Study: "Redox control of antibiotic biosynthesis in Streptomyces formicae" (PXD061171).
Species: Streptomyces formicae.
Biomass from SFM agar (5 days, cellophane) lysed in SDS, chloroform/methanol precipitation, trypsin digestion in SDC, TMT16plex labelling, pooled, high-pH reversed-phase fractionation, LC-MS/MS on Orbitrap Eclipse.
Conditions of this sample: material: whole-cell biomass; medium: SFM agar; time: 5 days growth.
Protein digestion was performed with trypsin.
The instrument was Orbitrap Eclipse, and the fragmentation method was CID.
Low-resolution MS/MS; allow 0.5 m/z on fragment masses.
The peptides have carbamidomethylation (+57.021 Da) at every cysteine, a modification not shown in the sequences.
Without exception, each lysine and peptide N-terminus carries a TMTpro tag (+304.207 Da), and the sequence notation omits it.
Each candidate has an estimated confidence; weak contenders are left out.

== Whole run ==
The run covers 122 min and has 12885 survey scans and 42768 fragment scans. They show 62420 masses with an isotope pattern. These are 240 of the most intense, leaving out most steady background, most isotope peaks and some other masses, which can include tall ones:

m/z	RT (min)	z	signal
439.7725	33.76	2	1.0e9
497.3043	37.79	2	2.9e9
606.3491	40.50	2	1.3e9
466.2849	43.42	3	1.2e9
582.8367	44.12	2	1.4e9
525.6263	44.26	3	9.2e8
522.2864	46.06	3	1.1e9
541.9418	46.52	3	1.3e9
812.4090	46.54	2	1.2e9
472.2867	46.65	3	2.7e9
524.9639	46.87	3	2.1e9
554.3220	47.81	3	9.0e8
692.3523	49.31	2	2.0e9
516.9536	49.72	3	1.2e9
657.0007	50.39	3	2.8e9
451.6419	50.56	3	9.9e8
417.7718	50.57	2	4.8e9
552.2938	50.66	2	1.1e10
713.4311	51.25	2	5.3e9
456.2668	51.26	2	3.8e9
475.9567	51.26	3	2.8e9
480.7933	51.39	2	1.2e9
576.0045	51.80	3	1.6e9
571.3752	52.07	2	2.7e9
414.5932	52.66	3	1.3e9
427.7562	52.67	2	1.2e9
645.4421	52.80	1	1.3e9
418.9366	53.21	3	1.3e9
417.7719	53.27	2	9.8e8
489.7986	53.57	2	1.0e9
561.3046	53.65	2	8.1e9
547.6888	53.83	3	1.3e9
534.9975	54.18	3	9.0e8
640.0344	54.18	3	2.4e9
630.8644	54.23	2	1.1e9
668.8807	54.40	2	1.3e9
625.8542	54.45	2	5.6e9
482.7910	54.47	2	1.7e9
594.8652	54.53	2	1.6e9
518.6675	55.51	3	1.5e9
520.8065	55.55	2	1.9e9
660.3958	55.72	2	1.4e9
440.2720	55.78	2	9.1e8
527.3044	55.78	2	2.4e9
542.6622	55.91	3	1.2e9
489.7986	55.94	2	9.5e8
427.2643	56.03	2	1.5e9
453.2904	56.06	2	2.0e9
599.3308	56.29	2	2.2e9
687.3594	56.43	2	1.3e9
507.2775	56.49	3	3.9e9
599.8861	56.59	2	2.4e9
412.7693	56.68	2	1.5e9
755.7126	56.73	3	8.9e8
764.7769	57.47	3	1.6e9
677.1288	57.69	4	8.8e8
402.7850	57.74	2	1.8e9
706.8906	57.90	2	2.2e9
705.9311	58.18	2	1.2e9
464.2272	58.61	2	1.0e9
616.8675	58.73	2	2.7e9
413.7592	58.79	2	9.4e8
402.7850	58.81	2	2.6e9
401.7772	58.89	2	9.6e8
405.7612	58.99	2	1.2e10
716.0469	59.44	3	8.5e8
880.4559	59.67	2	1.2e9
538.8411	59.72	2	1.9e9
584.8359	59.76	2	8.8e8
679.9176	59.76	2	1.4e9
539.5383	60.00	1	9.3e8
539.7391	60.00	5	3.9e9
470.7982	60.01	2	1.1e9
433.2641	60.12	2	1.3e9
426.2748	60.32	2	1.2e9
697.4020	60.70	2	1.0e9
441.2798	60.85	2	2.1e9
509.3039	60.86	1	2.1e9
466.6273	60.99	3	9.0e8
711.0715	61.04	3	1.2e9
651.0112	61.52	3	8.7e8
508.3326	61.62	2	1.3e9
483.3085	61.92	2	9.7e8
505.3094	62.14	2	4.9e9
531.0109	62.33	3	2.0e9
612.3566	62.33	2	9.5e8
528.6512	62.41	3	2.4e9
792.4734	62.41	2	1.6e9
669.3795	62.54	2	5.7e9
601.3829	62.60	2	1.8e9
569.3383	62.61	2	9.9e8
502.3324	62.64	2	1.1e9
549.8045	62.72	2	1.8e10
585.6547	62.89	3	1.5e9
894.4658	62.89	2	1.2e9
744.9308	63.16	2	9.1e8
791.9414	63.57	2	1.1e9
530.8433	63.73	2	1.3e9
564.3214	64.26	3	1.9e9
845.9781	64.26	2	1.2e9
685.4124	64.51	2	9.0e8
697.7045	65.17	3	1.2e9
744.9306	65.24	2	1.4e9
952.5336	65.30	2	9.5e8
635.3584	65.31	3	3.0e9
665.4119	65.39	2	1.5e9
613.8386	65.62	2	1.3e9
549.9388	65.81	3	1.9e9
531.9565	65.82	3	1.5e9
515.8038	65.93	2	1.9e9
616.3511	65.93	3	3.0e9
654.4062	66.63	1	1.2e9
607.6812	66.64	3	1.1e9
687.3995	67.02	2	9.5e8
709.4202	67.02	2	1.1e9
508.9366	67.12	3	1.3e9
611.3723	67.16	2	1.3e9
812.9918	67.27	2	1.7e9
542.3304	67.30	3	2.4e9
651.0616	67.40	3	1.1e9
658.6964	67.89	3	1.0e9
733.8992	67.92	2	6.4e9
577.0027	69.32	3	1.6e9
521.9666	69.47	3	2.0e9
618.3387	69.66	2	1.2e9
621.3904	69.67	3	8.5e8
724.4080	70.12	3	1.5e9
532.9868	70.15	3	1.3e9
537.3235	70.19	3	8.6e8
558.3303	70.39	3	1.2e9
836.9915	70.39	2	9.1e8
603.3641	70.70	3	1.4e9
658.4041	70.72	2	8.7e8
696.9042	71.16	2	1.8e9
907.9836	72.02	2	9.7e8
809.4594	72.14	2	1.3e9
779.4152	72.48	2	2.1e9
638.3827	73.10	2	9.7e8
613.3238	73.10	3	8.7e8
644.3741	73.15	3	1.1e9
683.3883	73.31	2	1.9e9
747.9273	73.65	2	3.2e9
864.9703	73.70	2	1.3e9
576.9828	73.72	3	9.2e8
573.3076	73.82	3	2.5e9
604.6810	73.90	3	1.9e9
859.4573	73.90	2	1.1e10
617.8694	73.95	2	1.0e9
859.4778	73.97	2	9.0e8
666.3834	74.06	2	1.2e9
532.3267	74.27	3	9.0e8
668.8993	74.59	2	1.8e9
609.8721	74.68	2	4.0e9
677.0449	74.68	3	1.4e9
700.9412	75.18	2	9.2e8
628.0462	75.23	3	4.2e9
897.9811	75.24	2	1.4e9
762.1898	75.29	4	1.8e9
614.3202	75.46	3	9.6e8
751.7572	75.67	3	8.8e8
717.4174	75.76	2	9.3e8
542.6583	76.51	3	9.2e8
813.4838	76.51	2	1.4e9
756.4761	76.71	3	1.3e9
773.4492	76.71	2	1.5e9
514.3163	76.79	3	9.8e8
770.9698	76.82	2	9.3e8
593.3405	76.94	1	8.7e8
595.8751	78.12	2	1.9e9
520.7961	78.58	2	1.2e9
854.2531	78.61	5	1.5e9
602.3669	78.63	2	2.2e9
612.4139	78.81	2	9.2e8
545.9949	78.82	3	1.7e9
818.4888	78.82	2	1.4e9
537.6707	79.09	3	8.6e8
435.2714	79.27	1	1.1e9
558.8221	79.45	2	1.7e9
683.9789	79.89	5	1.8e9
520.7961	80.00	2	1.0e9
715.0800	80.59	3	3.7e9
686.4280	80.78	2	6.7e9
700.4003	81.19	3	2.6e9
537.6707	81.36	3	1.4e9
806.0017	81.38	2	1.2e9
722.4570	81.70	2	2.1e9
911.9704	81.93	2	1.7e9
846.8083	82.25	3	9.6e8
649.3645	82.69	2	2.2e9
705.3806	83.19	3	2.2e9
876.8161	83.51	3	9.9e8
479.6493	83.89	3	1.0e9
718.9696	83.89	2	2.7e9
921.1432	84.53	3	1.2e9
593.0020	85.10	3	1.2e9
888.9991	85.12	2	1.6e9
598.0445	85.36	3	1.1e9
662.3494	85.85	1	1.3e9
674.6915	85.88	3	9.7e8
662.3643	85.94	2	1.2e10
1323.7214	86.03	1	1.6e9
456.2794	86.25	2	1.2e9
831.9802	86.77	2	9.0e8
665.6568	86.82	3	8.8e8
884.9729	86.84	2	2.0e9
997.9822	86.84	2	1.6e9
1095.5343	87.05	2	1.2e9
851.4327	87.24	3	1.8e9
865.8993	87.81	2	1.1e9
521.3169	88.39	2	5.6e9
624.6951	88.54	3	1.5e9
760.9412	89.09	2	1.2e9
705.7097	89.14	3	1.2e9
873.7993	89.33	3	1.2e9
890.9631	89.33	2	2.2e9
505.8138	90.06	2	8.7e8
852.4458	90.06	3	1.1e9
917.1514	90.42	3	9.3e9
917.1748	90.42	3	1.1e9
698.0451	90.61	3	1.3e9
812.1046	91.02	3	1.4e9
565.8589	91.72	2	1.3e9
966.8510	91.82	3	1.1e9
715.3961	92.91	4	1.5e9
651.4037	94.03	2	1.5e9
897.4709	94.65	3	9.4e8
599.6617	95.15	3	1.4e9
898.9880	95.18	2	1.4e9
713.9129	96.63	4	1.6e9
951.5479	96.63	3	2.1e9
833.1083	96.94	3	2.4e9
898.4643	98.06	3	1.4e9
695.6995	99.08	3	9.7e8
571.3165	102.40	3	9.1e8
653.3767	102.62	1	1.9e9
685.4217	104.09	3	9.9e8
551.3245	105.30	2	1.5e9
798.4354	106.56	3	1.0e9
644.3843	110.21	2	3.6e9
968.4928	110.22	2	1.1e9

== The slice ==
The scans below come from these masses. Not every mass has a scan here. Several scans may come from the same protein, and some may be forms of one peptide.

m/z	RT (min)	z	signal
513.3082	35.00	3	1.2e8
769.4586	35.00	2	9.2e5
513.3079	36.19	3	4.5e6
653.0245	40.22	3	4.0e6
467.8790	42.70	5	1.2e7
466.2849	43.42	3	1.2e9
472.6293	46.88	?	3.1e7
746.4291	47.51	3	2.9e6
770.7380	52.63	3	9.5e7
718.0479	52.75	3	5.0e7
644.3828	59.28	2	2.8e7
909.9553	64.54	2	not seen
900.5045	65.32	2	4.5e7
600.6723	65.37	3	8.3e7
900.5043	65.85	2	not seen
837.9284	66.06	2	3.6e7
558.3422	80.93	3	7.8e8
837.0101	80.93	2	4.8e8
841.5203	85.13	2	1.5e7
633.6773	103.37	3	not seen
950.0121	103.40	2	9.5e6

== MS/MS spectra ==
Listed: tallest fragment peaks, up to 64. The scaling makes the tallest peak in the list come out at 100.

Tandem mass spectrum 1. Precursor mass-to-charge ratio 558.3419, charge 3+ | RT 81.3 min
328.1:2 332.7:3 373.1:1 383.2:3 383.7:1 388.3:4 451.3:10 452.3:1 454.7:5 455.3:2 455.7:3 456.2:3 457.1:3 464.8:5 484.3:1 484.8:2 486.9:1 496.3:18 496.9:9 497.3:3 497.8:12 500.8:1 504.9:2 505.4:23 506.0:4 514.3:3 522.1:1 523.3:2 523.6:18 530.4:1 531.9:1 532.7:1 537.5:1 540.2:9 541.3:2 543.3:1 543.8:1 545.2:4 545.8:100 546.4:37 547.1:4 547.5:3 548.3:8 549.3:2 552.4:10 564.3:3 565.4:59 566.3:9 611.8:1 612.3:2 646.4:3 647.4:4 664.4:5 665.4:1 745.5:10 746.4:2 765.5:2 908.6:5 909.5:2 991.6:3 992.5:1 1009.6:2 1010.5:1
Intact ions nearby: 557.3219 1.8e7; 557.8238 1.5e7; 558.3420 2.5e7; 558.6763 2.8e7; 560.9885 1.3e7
Ranked matches:
1. DLLVYTVNK [0.99]
Source protein: Amine oxidase (KY5_6313, A0A291QHY4)
Explained peaks: 545.8 b7-18(2+), 565.4 y2, 496.3 b6-18(2+), 552.4 precursor-18(3+), 745.5 b4, 451.3 y1, 566.3 y2 13C, 548.3 y2-17, 454.7 b5(2+), 464.8 y5(2+), 664.4 y3, 908.6 b5, 514.3 y6(2+), 991.6 b6-18, 332.7 y3(2+), 383.2 y4(2+), 746.4 b4 13C, 1009.6 b6, 909.5 b5 13C, 765.5 y4, 549.3 y2-17 13C, 452.3 y1 13C, 992.5 b6-18 13C, 665.4 y3 13C, 1010.5 b6 13C

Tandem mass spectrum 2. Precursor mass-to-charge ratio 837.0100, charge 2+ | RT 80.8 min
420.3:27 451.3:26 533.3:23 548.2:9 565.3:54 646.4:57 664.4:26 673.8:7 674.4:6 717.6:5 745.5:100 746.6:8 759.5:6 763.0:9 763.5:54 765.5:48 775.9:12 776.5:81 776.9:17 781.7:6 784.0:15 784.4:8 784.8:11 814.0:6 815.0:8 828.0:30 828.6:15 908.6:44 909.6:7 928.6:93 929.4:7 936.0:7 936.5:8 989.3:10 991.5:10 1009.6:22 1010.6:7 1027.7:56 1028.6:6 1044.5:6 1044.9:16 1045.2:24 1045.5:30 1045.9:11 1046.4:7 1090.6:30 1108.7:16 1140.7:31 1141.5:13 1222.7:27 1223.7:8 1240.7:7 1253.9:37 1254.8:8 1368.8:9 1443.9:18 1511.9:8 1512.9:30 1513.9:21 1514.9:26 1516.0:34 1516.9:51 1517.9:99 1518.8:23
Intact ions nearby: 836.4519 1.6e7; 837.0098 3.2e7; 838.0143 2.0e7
The same neutral mass as scan 1, in a different charge state. Shared peaks include that scan's b4, b5, b6, y1, y2, y3 and y4.
Ranked matches:
1. DLLVYTVNK [0.99]
Source protein: Amine oxidase (KY5_6313, A0A291QHY4)
Explained peaks: 745.5 b4, 928.6 y5, 646.4 b3, 1027.7 y6, 565.3 y2, 765.5 y4, 908.6 b5, 1253.9 y8, 1140.7 y7, 1090.6 b7-18, 828.0 precursor-18(2+), 1222.7 b8, 420.3 b1, 664.4 y3, 451.3 y1, 533.3 b2, 1009.6 b6, 1108.7 b7, 991.5 b6-18, 746.6 b4 13C, 1223.7 b8 13C, 1254.8 y8 13C, 909.6 b5 13C, 929.4 y5 13C, 1028.6 y6 13C, 717.6 a4

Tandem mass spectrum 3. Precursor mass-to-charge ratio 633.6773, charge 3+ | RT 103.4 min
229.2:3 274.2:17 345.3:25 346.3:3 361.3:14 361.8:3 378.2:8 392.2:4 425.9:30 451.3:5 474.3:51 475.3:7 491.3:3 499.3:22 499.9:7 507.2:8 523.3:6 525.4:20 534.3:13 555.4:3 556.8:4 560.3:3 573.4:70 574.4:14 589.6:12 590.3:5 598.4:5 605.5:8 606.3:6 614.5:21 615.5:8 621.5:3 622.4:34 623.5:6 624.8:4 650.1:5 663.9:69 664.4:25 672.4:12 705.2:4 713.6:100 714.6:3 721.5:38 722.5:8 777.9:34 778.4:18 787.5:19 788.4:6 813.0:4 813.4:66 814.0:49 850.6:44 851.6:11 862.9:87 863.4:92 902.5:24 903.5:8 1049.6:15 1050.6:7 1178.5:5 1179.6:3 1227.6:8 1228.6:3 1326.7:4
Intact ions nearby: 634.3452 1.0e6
Ranked matches:
1. AFVVEFDDVVEAVR [0.99]
Source protein: Uncharacterized protein (KY5_5068c, A0A291QEZ5)
Explained peaks: 713.6 b10(2+), 863.4 b13(2+), 573.4 y5, 663.9 b9(2+), 813.4 b12(2+), 474.3 y4, 850.6 b5, 721.5 b4, 622.4 b3, 777.9 b11(2+), 425.9 b5(2+), 345.3 y3, 902.5 y8, 499.3 b6(2+), 614.5 b8(2+), 525.4 y9(2+), 787.5 y7, 274.2 y2, 1049.6 y9, 361.3 b4(2+), 574.4 y5 13C, 589.6 y10(2+), 672.4 y6, 851.6 b5 13C, 1227.6 b8, 722.5 b4 13C, 903.5 y8 13C, 475.3 y4 13C, 1050.6 y9 13C, 523.3 b2, 623.5 b3 13C, 788.4 y7 13C, 1178.5 y10, 1326.7 b9, 556.8 b7(2+), 1228.6 b8 13C, 555.4 y5-18, 1179.6 y10 13C

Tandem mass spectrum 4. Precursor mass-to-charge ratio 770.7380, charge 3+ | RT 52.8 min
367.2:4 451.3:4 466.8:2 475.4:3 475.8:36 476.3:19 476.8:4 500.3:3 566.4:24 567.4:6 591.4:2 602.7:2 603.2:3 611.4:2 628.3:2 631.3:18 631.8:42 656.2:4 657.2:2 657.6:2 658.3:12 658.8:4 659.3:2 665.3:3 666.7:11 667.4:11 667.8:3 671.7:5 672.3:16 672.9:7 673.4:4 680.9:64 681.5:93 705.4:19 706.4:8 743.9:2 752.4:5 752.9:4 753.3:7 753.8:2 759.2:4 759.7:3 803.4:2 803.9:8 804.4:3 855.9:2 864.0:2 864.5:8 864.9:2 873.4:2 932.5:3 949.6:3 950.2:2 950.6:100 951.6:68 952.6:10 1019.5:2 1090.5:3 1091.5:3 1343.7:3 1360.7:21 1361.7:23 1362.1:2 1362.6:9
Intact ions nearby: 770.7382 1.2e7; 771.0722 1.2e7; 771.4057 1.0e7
Ranked matches:
1. ASQNPGCANGVPTSVDK [0.99]
Source protein: Amine oxidase (KY5_6313, A0A291QHY4)
Explained peaks: 950.6 y6, 951.6 y6 13C, 680.9 b11(2+), 475.8 y6(2+), 566.4 y2, 1360.7 b11, 705.4 b4, 631.3 b10(2+), 672.3 b11-18(2+) or b11-17(2+), 706.4 b4 13C, 567.4 y2 13C, 752.4 y4, 451.3 y1, 665.3 y3, 1090.5 b8, 803.4 y13(2+), 1019.5 b7, 591.4 b3

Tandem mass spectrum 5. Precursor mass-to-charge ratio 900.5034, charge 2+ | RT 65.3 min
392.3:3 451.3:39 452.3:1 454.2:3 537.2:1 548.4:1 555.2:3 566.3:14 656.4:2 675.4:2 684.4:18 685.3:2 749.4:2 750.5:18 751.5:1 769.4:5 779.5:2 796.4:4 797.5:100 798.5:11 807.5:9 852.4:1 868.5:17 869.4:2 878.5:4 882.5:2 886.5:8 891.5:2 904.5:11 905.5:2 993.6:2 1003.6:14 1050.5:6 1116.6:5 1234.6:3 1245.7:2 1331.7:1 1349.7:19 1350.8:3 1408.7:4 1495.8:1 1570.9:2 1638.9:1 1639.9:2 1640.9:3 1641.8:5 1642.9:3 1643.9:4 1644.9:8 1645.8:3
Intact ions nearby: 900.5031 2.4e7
Ranked matches:
1. SYEIVPGPSN[Deamidated]K [0.99]
Source protein: Amine oxidase (KY5_6313, A0A291QHY4)
Explained peaks: 797.5 b4, 451.3 y1, 1349.7 b10, 684.4 b3, 750.5 y4, 868.5 a5, 1003.6 y7, 566.3 y2, 798.5 b4 13C, 904.5 y6, 807.5 y5, 886.5 y6-18, 1050.5 b7, 1116.6 y8, 769.4 a4, 1408.7 y10, 878.5 b5-18, 1234.6 b9, 555.2 b2, 1350.8 b10 13C, 392.3 b1, 905.5 y6 13C, 993.6 b6, 685.3 b3 13C, 548.4 y2-18, 751.5 y4 13C, 1331.7 b10-18, 452.3 y1 13C, 537.2 b2-18

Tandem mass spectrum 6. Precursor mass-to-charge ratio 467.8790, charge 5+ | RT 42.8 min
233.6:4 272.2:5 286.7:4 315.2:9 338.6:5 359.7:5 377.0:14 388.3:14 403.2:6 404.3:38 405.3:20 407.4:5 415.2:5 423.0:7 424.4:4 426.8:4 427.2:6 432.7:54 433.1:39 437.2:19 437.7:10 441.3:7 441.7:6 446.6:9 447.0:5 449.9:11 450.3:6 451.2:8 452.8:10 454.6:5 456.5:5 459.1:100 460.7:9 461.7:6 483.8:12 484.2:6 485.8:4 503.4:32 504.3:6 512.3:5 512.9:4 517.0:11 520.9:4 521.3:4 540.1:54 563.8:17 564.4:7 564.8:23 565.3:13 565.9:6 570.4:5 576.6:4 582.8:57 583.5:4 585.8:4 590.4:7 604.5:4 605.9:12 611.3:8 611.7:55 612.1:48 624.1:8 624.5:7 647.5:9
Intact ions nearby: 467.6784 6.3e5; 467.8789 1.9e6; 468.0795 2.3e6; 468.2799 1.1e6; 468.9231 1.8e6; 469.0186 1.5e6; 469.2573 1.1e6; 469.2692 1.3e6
Ranked matches:
1. VVSGAGKN[Deamidated]KDGHPR [0.75]
Source protein: Amine oxidase (KY5_6313, A0A291QHY4), if the peptide is right
Explained peaks: 582.8 y11(3+), 611.7 y12(3+), 540.1 y9(3+), 404.3 b1, 503.4 b2, 564.8 y7(2+), 647.5 b4, 590.4 b3, 504.3 b2 13C, 272.2 y2

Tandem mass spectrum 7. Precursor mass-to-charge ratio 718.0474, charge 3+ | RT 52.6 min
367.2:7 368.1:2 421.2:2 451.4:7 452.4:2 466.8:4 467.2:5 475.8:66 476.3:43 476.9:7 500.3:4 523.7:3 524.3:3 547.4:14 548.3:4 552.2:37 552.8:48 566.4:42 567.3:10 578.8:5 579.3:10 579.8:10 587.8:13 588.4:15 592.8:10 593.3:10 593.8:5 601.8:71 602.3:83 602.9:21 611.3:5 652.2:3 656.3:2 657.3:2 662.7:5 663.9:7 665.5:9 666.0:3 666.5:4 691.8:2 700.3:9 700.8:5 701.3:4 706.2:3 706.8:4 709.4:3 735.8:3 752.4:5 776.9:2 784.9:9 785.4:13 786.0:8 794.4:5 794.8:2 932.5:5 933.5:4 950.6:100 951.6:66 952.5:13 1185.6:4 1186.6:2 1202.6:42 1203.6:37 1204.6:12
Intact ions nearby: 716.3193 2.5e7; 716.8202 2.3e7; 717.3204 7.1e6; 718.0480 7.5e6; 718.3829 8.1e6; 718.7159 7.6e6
Against scan 4, the neutral mass is about 158.07 Da lighter. The peaks in common include scan 4's y1, y2, y3, y4, y6 and y6(2+). Shifted by that mass, divided by the ion's charge: that scan's b4 to 547.4 (b2 here), b10(2+) to 552.2 (b8(2+) here), b11 to 1202.6 (b9 here), b11(2+) to 601.8 (b9(2+) here).
Ranked matches:
1. QNPGCANGVPTSVDK [0.99]
Source protein: Amine oxidase (KY5_6313, A0A291QHY4)
Explained peaks: 950.6 y6, 601.8 b9(2+), 951.6 y6 13C, 475.8 y6(2+), 566.4 y2, 1202.6 b9, 1203.6 b9 13C, 552.2 b8(2+), 547.4 b2, 567.3 y2 13C, 592.8 b9-18(2+), 665.5 y3, 784.9 b13-18(2+), 451.4 y1, 752.4 y4, 1185.6 b9-17, 452.4 y1 13C, 1186.6 b9-17 13C

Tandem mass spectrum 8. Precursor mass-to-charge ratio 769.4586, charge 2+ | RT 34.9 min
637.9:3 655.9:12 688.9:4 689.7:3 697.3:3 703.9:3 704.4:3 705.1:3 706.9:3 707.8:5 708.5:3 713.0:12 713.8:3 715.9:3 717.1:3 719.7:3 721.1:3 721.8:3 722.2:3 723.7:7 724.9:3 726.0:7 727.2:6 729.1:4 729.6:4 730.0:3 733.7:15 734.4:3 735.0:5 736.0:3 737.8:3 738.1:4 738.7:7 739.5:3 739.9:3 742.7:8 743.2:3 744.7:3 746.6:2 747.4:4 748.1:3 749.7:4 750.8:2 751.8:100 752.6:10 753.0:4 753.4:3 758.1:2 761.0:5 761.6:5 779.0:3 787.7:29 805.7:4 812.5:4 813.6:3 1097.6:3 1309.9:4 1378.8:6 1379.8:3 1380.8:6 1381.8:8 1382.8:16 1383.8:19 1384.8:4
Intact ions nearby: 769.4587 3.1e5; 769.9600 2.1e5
Ranked matches:
1. HAGRPYTK [0.85]
Source protein: Amine oxidase (KY5_6313, A0A291QHY4)
Explained peaks: 812.5 y4, 708.5 b4-18

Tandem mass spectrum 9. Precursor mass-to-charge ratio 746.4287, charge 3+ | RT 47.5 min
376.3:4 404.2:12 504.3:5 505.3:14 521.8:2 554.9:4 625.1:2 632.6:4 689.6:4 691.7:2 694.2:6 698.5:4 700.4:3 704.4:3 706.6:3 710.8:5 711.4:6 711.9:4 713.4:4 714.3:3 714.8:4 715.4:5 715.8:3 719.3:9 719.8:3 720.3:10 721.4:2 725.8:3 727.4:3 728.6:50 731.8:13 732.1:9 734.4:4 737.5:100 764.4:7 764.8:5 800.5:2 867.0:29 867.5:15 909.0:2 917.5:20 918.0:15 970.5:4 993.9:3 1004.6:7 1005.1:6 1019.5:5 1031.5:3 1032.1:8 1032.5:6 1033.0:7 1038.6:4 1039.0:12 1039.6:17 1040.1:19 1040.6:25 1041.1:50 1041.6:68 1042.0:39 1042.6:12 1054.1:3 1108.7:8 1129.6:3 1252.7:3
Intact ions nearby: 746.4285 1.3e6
Ranked matches:
1. VTPPTGQGSPTTKTTR [0.90]
Source protein: Amine oxidase (KY5_6313, A0A291QHY4)
Explained peaks: 867.0 y14(2+), 917.5 y15(2+), 505.3 b2, 404.2 b1, 719.3 y11(2+), 1032.1 b15(2+), 1108.7 y7, 376.3 a1, 1129.6 b9, 1252.7 y9, 521.8 b8(2+), 800.5 b5

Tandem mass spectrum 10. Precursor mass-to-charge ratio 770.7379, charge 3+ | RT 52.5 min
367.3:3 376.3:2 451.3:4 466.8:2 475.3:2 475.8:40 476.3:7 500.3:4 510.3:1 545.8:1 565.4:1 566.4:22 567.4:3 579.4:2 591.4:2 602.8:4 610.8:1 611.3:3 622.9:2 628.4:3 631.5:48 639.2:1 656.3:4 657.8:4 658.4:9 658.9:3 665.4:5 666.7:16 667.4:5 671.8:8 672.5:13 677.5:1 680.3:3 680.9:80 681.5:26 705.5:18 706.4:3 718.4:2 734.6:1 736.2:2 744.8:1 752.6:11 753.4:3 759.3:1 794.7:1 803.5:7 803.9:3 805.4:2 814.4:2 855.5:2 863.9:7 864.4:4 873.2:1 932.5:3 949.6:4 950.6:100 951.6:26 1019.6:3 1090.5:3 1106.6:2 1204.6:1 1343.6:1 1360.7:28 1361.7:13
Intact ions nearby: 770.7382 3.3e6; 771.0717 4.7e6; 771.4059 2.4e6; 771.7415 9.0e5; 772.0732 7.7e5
Same precursor as scan 4 and at about the same time. The peaks in common include that scan's b11(2+), y1, y2, y3, y4, y6, y6(2+) and y13(2+).
Ranked matches:
1. ASQNPGCANGVPTSVDK [0.99]
Source protein: Amine oxidase (KY5_6313, A0A291QHY4)
Explained peaks: 950.6 y6, 680.9 b11(2+), 631.5 b10(2+), 475.8 y6(2+), 1360.7 b11, 951.6 y6 13C, 566.4 y2, 705.5 b4, 1361.7 b11 13C, 752.6 y4, 671.8 b11-18(2+), 803.5 y13(2+), 665.4 y3, 602.8 b9(2+), 451.3 y1, 932.5 y6-18, 1019.6 b7, 706.4 b4 13C, 567.4 y2 13C, 1090.5 b8, 591.4 b3, 376.3 b1, 1204.6 b9

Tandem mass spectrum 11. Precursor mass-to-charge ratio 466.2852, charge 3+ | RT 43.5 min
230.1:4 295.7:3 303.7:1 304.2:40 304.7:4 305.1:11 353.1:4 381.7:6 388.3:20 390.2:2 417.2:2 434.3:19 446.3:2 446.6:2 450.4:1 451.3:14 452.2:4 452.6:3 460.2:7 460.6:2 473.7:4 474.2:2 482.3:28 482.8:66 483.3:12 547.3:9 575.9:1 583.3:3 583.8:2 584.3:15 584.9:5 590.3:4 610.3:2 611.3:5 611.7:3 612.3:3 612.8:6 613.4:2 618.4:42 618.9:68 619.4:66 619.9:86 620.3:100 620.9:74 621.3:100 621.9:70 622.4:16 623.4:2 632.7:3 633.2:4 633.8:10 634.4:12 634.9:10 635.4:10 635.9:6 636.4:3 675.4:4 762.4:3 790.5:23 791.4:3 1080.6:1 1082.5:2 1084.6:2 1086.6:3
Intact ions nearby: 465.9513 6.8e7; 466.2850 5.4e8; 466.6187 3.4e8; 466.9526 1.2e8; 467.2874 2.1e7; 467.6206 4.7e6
Ranked matches:
1. ELAGDRK [0.99]
Source protein: Amine oxidase (KY5_6313, A0A291QHY4)
Explained peaks: 482.8 y6(2+), 618.4 b3, 304.2 y2(2+), 790.5 b5, 434.3 b1, 451.3 y1, 547.3 b2, 452.2 y1 13C, 675.4 b4, 791.4 b5 13C

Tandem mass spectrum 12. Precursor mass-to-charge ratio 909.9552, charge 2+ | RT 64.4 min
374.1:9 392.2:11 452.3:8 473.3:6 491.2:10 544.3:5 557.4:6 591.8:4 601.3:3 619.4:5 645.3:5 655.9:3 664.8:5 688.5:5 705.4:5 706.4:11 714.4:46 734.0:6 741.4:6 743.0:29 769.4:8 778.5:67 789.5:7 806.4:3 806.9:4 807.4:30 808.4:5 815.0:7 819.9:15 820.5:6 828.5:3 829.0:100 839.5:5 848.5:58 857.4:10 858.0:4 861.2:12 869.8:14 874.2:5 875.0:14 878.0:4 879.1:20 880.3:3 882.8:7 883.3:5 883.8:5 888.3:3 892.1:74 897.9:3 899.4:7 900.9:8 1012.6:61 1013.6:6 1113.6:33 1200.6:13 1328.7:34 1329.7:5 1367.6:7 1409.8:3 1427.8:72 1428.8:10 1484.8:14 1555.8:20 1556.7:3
Ranked matches:
1. FSSDGTITSQVGATGS [0.99]
Source protein: Amine oxidase (KY5_6313, A0A291QHY4)
Explained peaks: 1427.8 b11, 1012.6 b7, 1328.7 b10, 1113.6 b8, 807.4 y9, 1555.8 b13, 1484.8 b12, 1200.6 b9, 706.4 y8, 392.2 y5, 491.2 y6, 1428.8 b11 13C, 374.1 y5-18, 452.3 b1, 900.9 precursor-18(2+), 899.4 b6, 789.5 y9-18, 1367.6 y15, 741.4 b4, 1013.6 b7 13C, 473.3 y6-18, 808.4 y9 13C, 1329.7 b10 13C, 619.4 y7, 688.5 y8-18, 1556.7 b13 13C, 601.3 y7-18, 1409.8 b11-18

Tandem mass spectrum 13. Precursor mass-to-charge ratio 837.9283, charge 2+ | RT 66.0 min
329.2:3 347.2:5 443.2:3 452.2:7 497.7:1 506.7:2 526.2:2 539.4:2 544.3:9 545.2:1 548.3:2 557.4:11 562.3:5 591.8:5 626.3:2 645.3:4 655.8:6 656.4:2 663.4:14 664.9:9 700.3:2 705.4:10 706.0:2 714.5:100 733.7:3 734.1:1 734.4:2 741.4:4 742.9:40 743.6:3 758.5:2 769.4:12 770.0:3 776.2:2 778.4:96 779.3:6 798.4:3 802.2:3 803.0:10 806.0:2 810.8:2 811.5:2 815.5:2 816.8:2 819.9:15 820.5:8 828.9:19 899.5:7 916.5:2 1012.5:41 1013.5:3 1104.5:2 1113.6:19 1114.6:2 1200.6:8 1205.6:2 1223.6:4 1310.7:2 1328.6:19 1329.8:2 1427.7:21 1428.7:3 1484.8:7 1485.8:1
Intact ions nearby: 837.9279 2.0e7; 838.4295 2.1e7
Relative to scan 12, the neutral mass is about 144.05 Da lighter. Recurring here: scan 12's b4, b6, b7, b8, b9, b10, b11 and b12. Moved by the same mass: scan 12's y6 to 347.2 (y4 here), y8 to 562.3 (y6 here), y9 to 663.4 (y7 here), y15 to 1223.6 (y13 here).
Ranked matches:
1. FSSDGTITSQVGAT [0.99]
Source protein: Amine oxidase (KY5_6313, A0A291QHY4)
Explained peaks: 1012.5 b7, 1427.7 b11, 1328.6 b10, 1113.6 b8, 828.9 precursor-18(2+), 663.4 y7, 544.3 y6-18, 1200.6 b9, 1484.8 b12, 899.5 b6, 452.2 b1, 562.3 y6, 347.2 y4, 1223.6 y13, 645.3 y7-18, 741.4 b4, 1428.7 b11 13C, 1013.5 b7 13C, 798.4 b5, 329.2 y4-18, 1329.8 b10 13C, 626.3 b3, 539.4 b2, 1114.6 b8 13C, 916.5 y10-18, 1310.7 b10-18, 758.5 y8-18, 1205.6 y13-18, 1485.8 b12 13C

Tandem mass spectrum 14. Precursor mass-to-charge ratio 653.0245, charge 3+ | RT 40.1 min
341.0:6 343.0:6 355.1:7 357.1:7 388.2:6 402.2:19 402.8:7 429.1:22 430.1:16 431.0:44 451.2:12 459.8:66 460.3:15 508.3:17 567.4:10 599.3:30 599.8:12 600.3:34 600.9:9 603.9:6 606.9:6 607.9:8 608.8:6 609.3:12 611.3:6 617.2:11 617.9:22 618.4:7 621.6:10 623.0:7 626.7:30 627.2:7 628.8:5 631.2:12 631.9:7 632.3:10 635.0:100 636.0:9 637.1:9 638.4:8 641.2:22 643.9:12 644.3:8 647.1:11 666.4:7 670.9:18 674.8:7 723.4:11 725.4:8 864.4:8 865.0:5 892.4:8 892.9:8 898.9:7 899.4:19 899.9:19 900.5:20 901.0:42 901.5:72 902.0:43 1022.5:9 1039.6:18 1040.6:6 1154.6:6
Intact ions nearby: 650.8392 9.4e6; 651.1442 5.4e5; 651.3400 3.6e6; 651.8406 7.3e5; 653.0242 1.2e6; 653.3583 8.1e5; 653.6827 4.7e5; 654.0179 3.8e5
Ranked matches:
1. RLNDDQSTGGTGK [0.99]
Source protein: Amine oxidase (KY5_6313, A0A291QHY4)
Explained peaks: 635.0 y10(2+), 901.5 b5-17, 459.8 b5(2+), 617.9 b8(2+), 900.5 b5-18, 402.2 b4(2+), 1039.6 y8, 508.3 y2, 451.2 y1, 609.3 y3, 723.4 y5, 567.4 b7(2+), 725.4 b11(2+), 666.4 y4, 674.8 b10(2+), 1154.6 y9, 1040.6 y8 13C

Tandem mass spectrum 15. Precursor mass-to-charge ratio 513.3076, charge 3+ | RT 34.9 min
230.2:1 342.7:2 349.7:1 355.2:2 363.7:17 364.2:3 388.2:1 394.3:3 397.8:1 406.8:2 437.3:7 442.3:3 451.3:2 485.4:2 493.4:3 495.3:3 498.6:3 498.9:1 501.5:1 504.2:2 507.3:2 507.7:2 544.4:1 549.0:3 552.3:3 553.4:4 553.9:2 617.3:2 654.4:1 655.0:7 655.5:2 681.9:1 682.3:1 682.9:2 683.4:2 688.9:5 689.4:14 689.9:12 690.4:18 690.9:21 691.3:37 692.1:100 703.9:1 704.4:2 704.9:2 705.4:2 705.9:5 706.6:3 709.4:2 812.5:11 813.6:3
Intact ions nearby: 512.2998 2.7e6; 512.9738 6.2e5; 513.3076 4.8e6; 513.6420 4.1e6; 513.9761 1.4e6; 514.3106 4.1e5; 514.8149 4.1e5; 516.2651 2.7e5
Ranked matches:
1. HAGRPYTK [0.90]
Source protein: Amine oxidase (KY5_6313, A0A291QHY4)
Explained peaks: 363.7 b4(2+), 812.5 y4, 549.0 y7(2+), 813.6 y4 13C, 495.3 b2-18, 442.3 b1, 406.8 y4(2+), 451.3 y1

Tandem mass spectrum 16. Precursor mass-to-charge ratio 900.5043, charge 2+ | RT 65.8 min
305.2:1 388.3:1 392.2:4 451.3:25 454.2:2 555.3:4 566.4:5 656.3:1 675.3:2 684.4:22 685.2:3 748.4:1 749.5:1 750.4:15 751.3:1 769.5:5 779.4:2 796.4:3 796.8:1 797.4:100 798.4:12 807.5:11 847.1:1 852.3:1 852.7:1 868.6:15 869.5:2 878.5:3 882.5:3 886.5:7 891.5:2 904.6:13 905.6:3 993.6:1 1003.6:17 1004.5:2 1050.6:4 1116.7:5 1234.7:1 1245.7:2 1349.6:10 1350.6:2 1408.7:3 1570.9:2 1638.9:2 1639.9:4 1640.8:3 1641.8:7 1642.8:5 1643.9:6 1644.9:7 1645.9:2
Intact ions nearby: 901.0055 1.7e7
Same precursor as scan 5. Recurring here: scan 5's y1, y2, y4, y5, y6, y7, y8 and y10.
Ranked matches:
1. SYEIVPGPSN[Deamidated]K [0.99]
Source protein: Amine oxidase (KY5_6313, A0A291QHY4)
Explained peaks: 797.4 b4, 451.3 y1, 684.4 b3, 1003.6 y7, 750.4 y4, 868.6 a5, 904.6 y6, 798.4 b4 13C, 807.5 y5, 1349.6 b10, 886.5 y6-18, 1116.7 y8, 769.5 a4, 566.4 y2, 1050.6 b7, 392.2 b1, 555.3 b2, 878.5 b5-18, 685.2 b3 13C, 905.6 y6 13C, 1408.7 y10, 1350.6 b10 13C, 1245.7 y9, 891.5 precursor-18(2+), 1004.5 y7 13C, 779.4 b4-18, 993.6 b6, 751.3 y4 13C, 1234.7 b9

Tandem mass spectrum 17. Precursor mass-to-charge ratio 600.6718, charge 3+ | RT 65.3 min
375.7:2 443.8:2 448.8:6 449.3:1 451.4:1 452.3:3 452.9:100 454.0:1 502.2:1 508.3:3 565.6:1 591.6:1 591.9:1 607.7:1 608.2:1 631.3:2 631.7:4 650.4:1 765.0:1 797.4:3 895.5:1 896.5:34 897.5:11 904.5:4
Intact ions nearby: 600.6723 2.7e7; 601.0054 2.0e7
Ranked matches:
1. SYEIVPGPSN[Deamidated]K [0.70]
Source protein: Amine oxidase (KY5_6313, A0A291QHY4), if the peptide is right
Explained peaks: 452.9 y6(2+), 896.5 b5, 897.5 b5 13C, 448.8 b5(2+), 904.5 y6, 797.4 b4, 375.7 y4(2+)

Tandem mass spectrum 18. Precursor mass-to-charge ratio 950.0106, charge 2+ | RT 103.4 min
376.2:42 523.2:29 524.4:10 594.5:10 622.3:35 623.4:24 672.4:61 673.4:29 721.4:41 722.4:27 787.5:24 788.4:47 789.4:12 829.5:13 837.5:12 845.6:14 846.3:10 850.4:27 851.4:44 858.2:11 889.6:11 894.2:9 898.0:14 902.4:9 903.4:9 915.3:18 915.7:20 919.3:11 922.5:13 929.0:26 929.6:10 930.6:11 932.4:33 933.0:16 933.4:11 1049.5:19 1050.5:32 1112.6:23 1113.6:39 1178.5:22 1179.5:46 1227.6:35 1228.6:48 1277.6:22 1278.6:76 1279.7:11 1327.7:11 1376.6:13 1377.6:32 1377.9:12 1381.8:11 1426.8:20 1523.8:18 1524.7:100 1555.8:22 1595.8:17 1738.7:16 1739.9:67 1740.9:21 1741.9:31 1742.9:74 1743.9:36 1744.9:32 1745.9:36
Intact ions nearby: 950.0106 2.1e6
Same neutral mass as scan 3, at another charge and at about the same time. Shared peaks include that scan's b3, b4, b5, b8, y6, y8, y9 and y10.
Ranked matches:
1. AFVVEFDDVVEAVR [0.99]
Source protein: Uncharacterized protein (KY5_5068c, A0A291QEZ5)
Explained peaks: 672.4 y6, 376.2 b1, 721.4 b4, 1227.6 b8, 622.3 b3, 523.2 b2, 673.4 y6 13C, 850.4 b5, 1112.6 b7, 1277.6 y11, 1178.5 y10, 1049.5 y9, 1523.8 y13, 1376.6 y12, 594.5 a3, 524.4 b2 13C, 902.4 y8

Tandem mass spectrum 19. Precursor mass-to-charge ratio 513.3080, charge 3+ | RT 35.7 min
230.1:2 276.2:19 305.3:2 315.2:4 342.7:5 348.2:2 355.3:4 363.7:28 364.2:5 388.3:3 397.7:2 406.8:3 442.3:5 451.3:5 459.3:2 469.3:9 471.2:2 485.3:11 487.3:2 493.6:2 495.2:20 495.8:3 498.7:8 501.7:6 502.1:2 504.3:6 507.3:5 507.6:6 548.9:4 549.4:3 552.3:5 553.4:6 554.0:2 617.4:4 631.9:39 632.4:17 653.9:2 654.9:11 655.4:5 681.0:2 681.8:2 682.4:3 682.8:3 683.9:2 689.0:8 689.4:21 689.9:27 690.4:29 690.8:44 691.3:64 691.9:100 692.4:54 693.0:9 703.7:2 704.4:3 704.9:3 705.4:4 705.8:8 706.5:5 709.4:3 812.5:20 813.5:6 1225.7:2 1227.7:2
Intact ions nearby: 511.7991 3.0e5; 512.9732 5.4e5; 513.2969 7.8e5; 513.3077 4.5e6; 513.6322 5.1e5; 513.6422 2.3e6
Same precursor as scan 15. Recurring here: that scan's b1, b4(2+), y1, y4, y4(2+) and y7(2+).
Ranked matches:
1. HAGRPYTK [0.99]
Source protein: Amine oxidase (KY5_6313, A0A291QHY4)
Explained peaks: 363.7 b4(2+), 495.2 b2-18, 812.5 y4, 813.5 y4 13C, 451.3 y1, 442.3 b1, 548.9 y7(2+), 406.8 y4(2+)

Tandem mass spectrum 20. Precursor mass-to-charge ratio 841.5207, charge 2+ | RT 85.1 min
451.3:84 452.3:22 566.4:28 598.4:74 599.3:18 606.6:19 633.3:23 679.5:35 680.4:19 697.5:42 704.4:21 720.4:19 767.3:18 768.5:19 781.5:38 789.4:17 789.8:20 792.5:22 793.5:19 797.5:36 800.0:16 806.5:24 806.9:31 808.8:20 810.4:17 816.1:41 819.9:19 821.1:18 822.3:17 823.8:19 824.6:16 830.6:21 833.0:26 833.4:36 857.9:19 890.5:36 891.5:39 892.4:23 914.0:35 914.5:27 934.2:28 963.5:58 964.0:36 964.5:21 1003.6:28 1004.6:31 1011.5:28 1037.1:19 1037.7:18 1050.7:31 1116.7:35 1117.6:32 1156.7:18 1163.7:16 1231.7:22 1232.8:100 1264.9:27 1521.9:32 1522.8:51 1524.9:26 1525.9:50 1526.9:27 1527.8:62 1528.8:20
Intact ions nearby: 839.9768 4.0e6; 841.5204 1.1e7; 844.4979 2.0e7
Ranked matches:
1. NTLSGLILDK [0.80]
Source protein: Amine oxidase (KY5_6313, A0A291QHY4), if the peptide is right
Explained peaks: 451.3 y1, 890.5 b6, 1116.7 b8, 679.5 y3, 566.4 y2, 1003.6 b7, 633.3 b3, 1231.7 b9, 792.5 y4, 452.3 y1 13C, 680.4 y3 13C, 720.4 b4

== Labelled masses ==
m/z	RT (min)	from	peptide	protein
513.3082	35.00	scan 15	HAGRPYTK	Amine oxidase (A0A291QHY4)
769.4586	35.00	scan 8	HAGRPYTK	Amine oxidase (A0A291QHY4)
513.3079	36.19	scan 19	HAGRPYTK	Amine oxidase (A0A291QHY4)
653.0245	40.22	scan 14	RLNDDQSTGGTGK	Amine oxidase (A0A291QHY4)
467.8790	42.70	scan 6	VVSGAGKN[Deamidated]KDGHPR (uncertain)	Amine oxidase (A0A291QHY4), if the peptide is right
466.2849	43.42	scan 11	ELAGDRK	Amine oxidase (A0A291QHY4)
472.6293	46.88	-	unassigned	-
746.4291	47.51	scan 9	VTPPTGQGSPTTKTTR	Amine oxidase (A0A291QHY4)
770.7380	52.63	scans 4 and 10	ASQNPGCANGVPTSVDK	Amine oxidase (A0A291QHY4)
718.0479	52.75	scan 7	QNPGCANGVPTSVDK	Amine oxidase (A0A291QHY4)
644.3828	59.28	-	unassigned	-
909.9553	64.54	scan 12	FSSDGTITSQVGATGS	Amine oxidase (A0A291QHY4)
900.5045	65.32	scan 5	SYEIVPGPSN[Deamidated]K	Amine oxidase (A0A291QHY4)
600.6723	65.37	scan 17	SYEIVPGPSN[Deamidated]K (uncertain)	Amine oxidase (A0A291QHY4), if the peptide is right
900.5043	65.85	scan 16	SYEIVPGPSN[Deamidated]K	Amine oxidase (A0A291QHY4)
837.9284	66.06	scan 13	FSSDGTITSQVGAT	Amine oxidase (A0A291QHY4)
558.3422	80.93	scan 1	DLLVYTVNK	Amine oxidase (A0A291QHY4)
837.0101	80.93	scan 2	DLLVYTVNK	Amine oxidase (A0A291QHY4)
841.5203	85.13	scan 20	NTLSGLILDK (uncertain)	Amine oxidase (A0A291QHY4), if the peptide is right
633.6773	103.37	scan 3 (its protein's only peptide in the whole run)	AFVVEFDDVVEAVR	Uncharacterized protein (A0A291QEZ5) (rests on one peptide)
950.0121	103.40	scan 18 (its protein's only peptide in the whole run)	AFVVEFDDVVEAVR	Uncharacterized protein (A0A291QEZ5) (rests on one peptide)

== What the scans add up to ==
- Scans 1, 2, 4, 5, 7, 8, 9, 10, 11, 12, 13, 14, 15, 16 and 19: 10 peptides of Amine oxidase (KY5_6313, A0A291QHY4). These scans cover residues 167-179, 187-195, 207-222, 276-291, 297-303, 324-342 and 357-373 of its 439 residues. Scans 6, 17 and 20 may belong here too.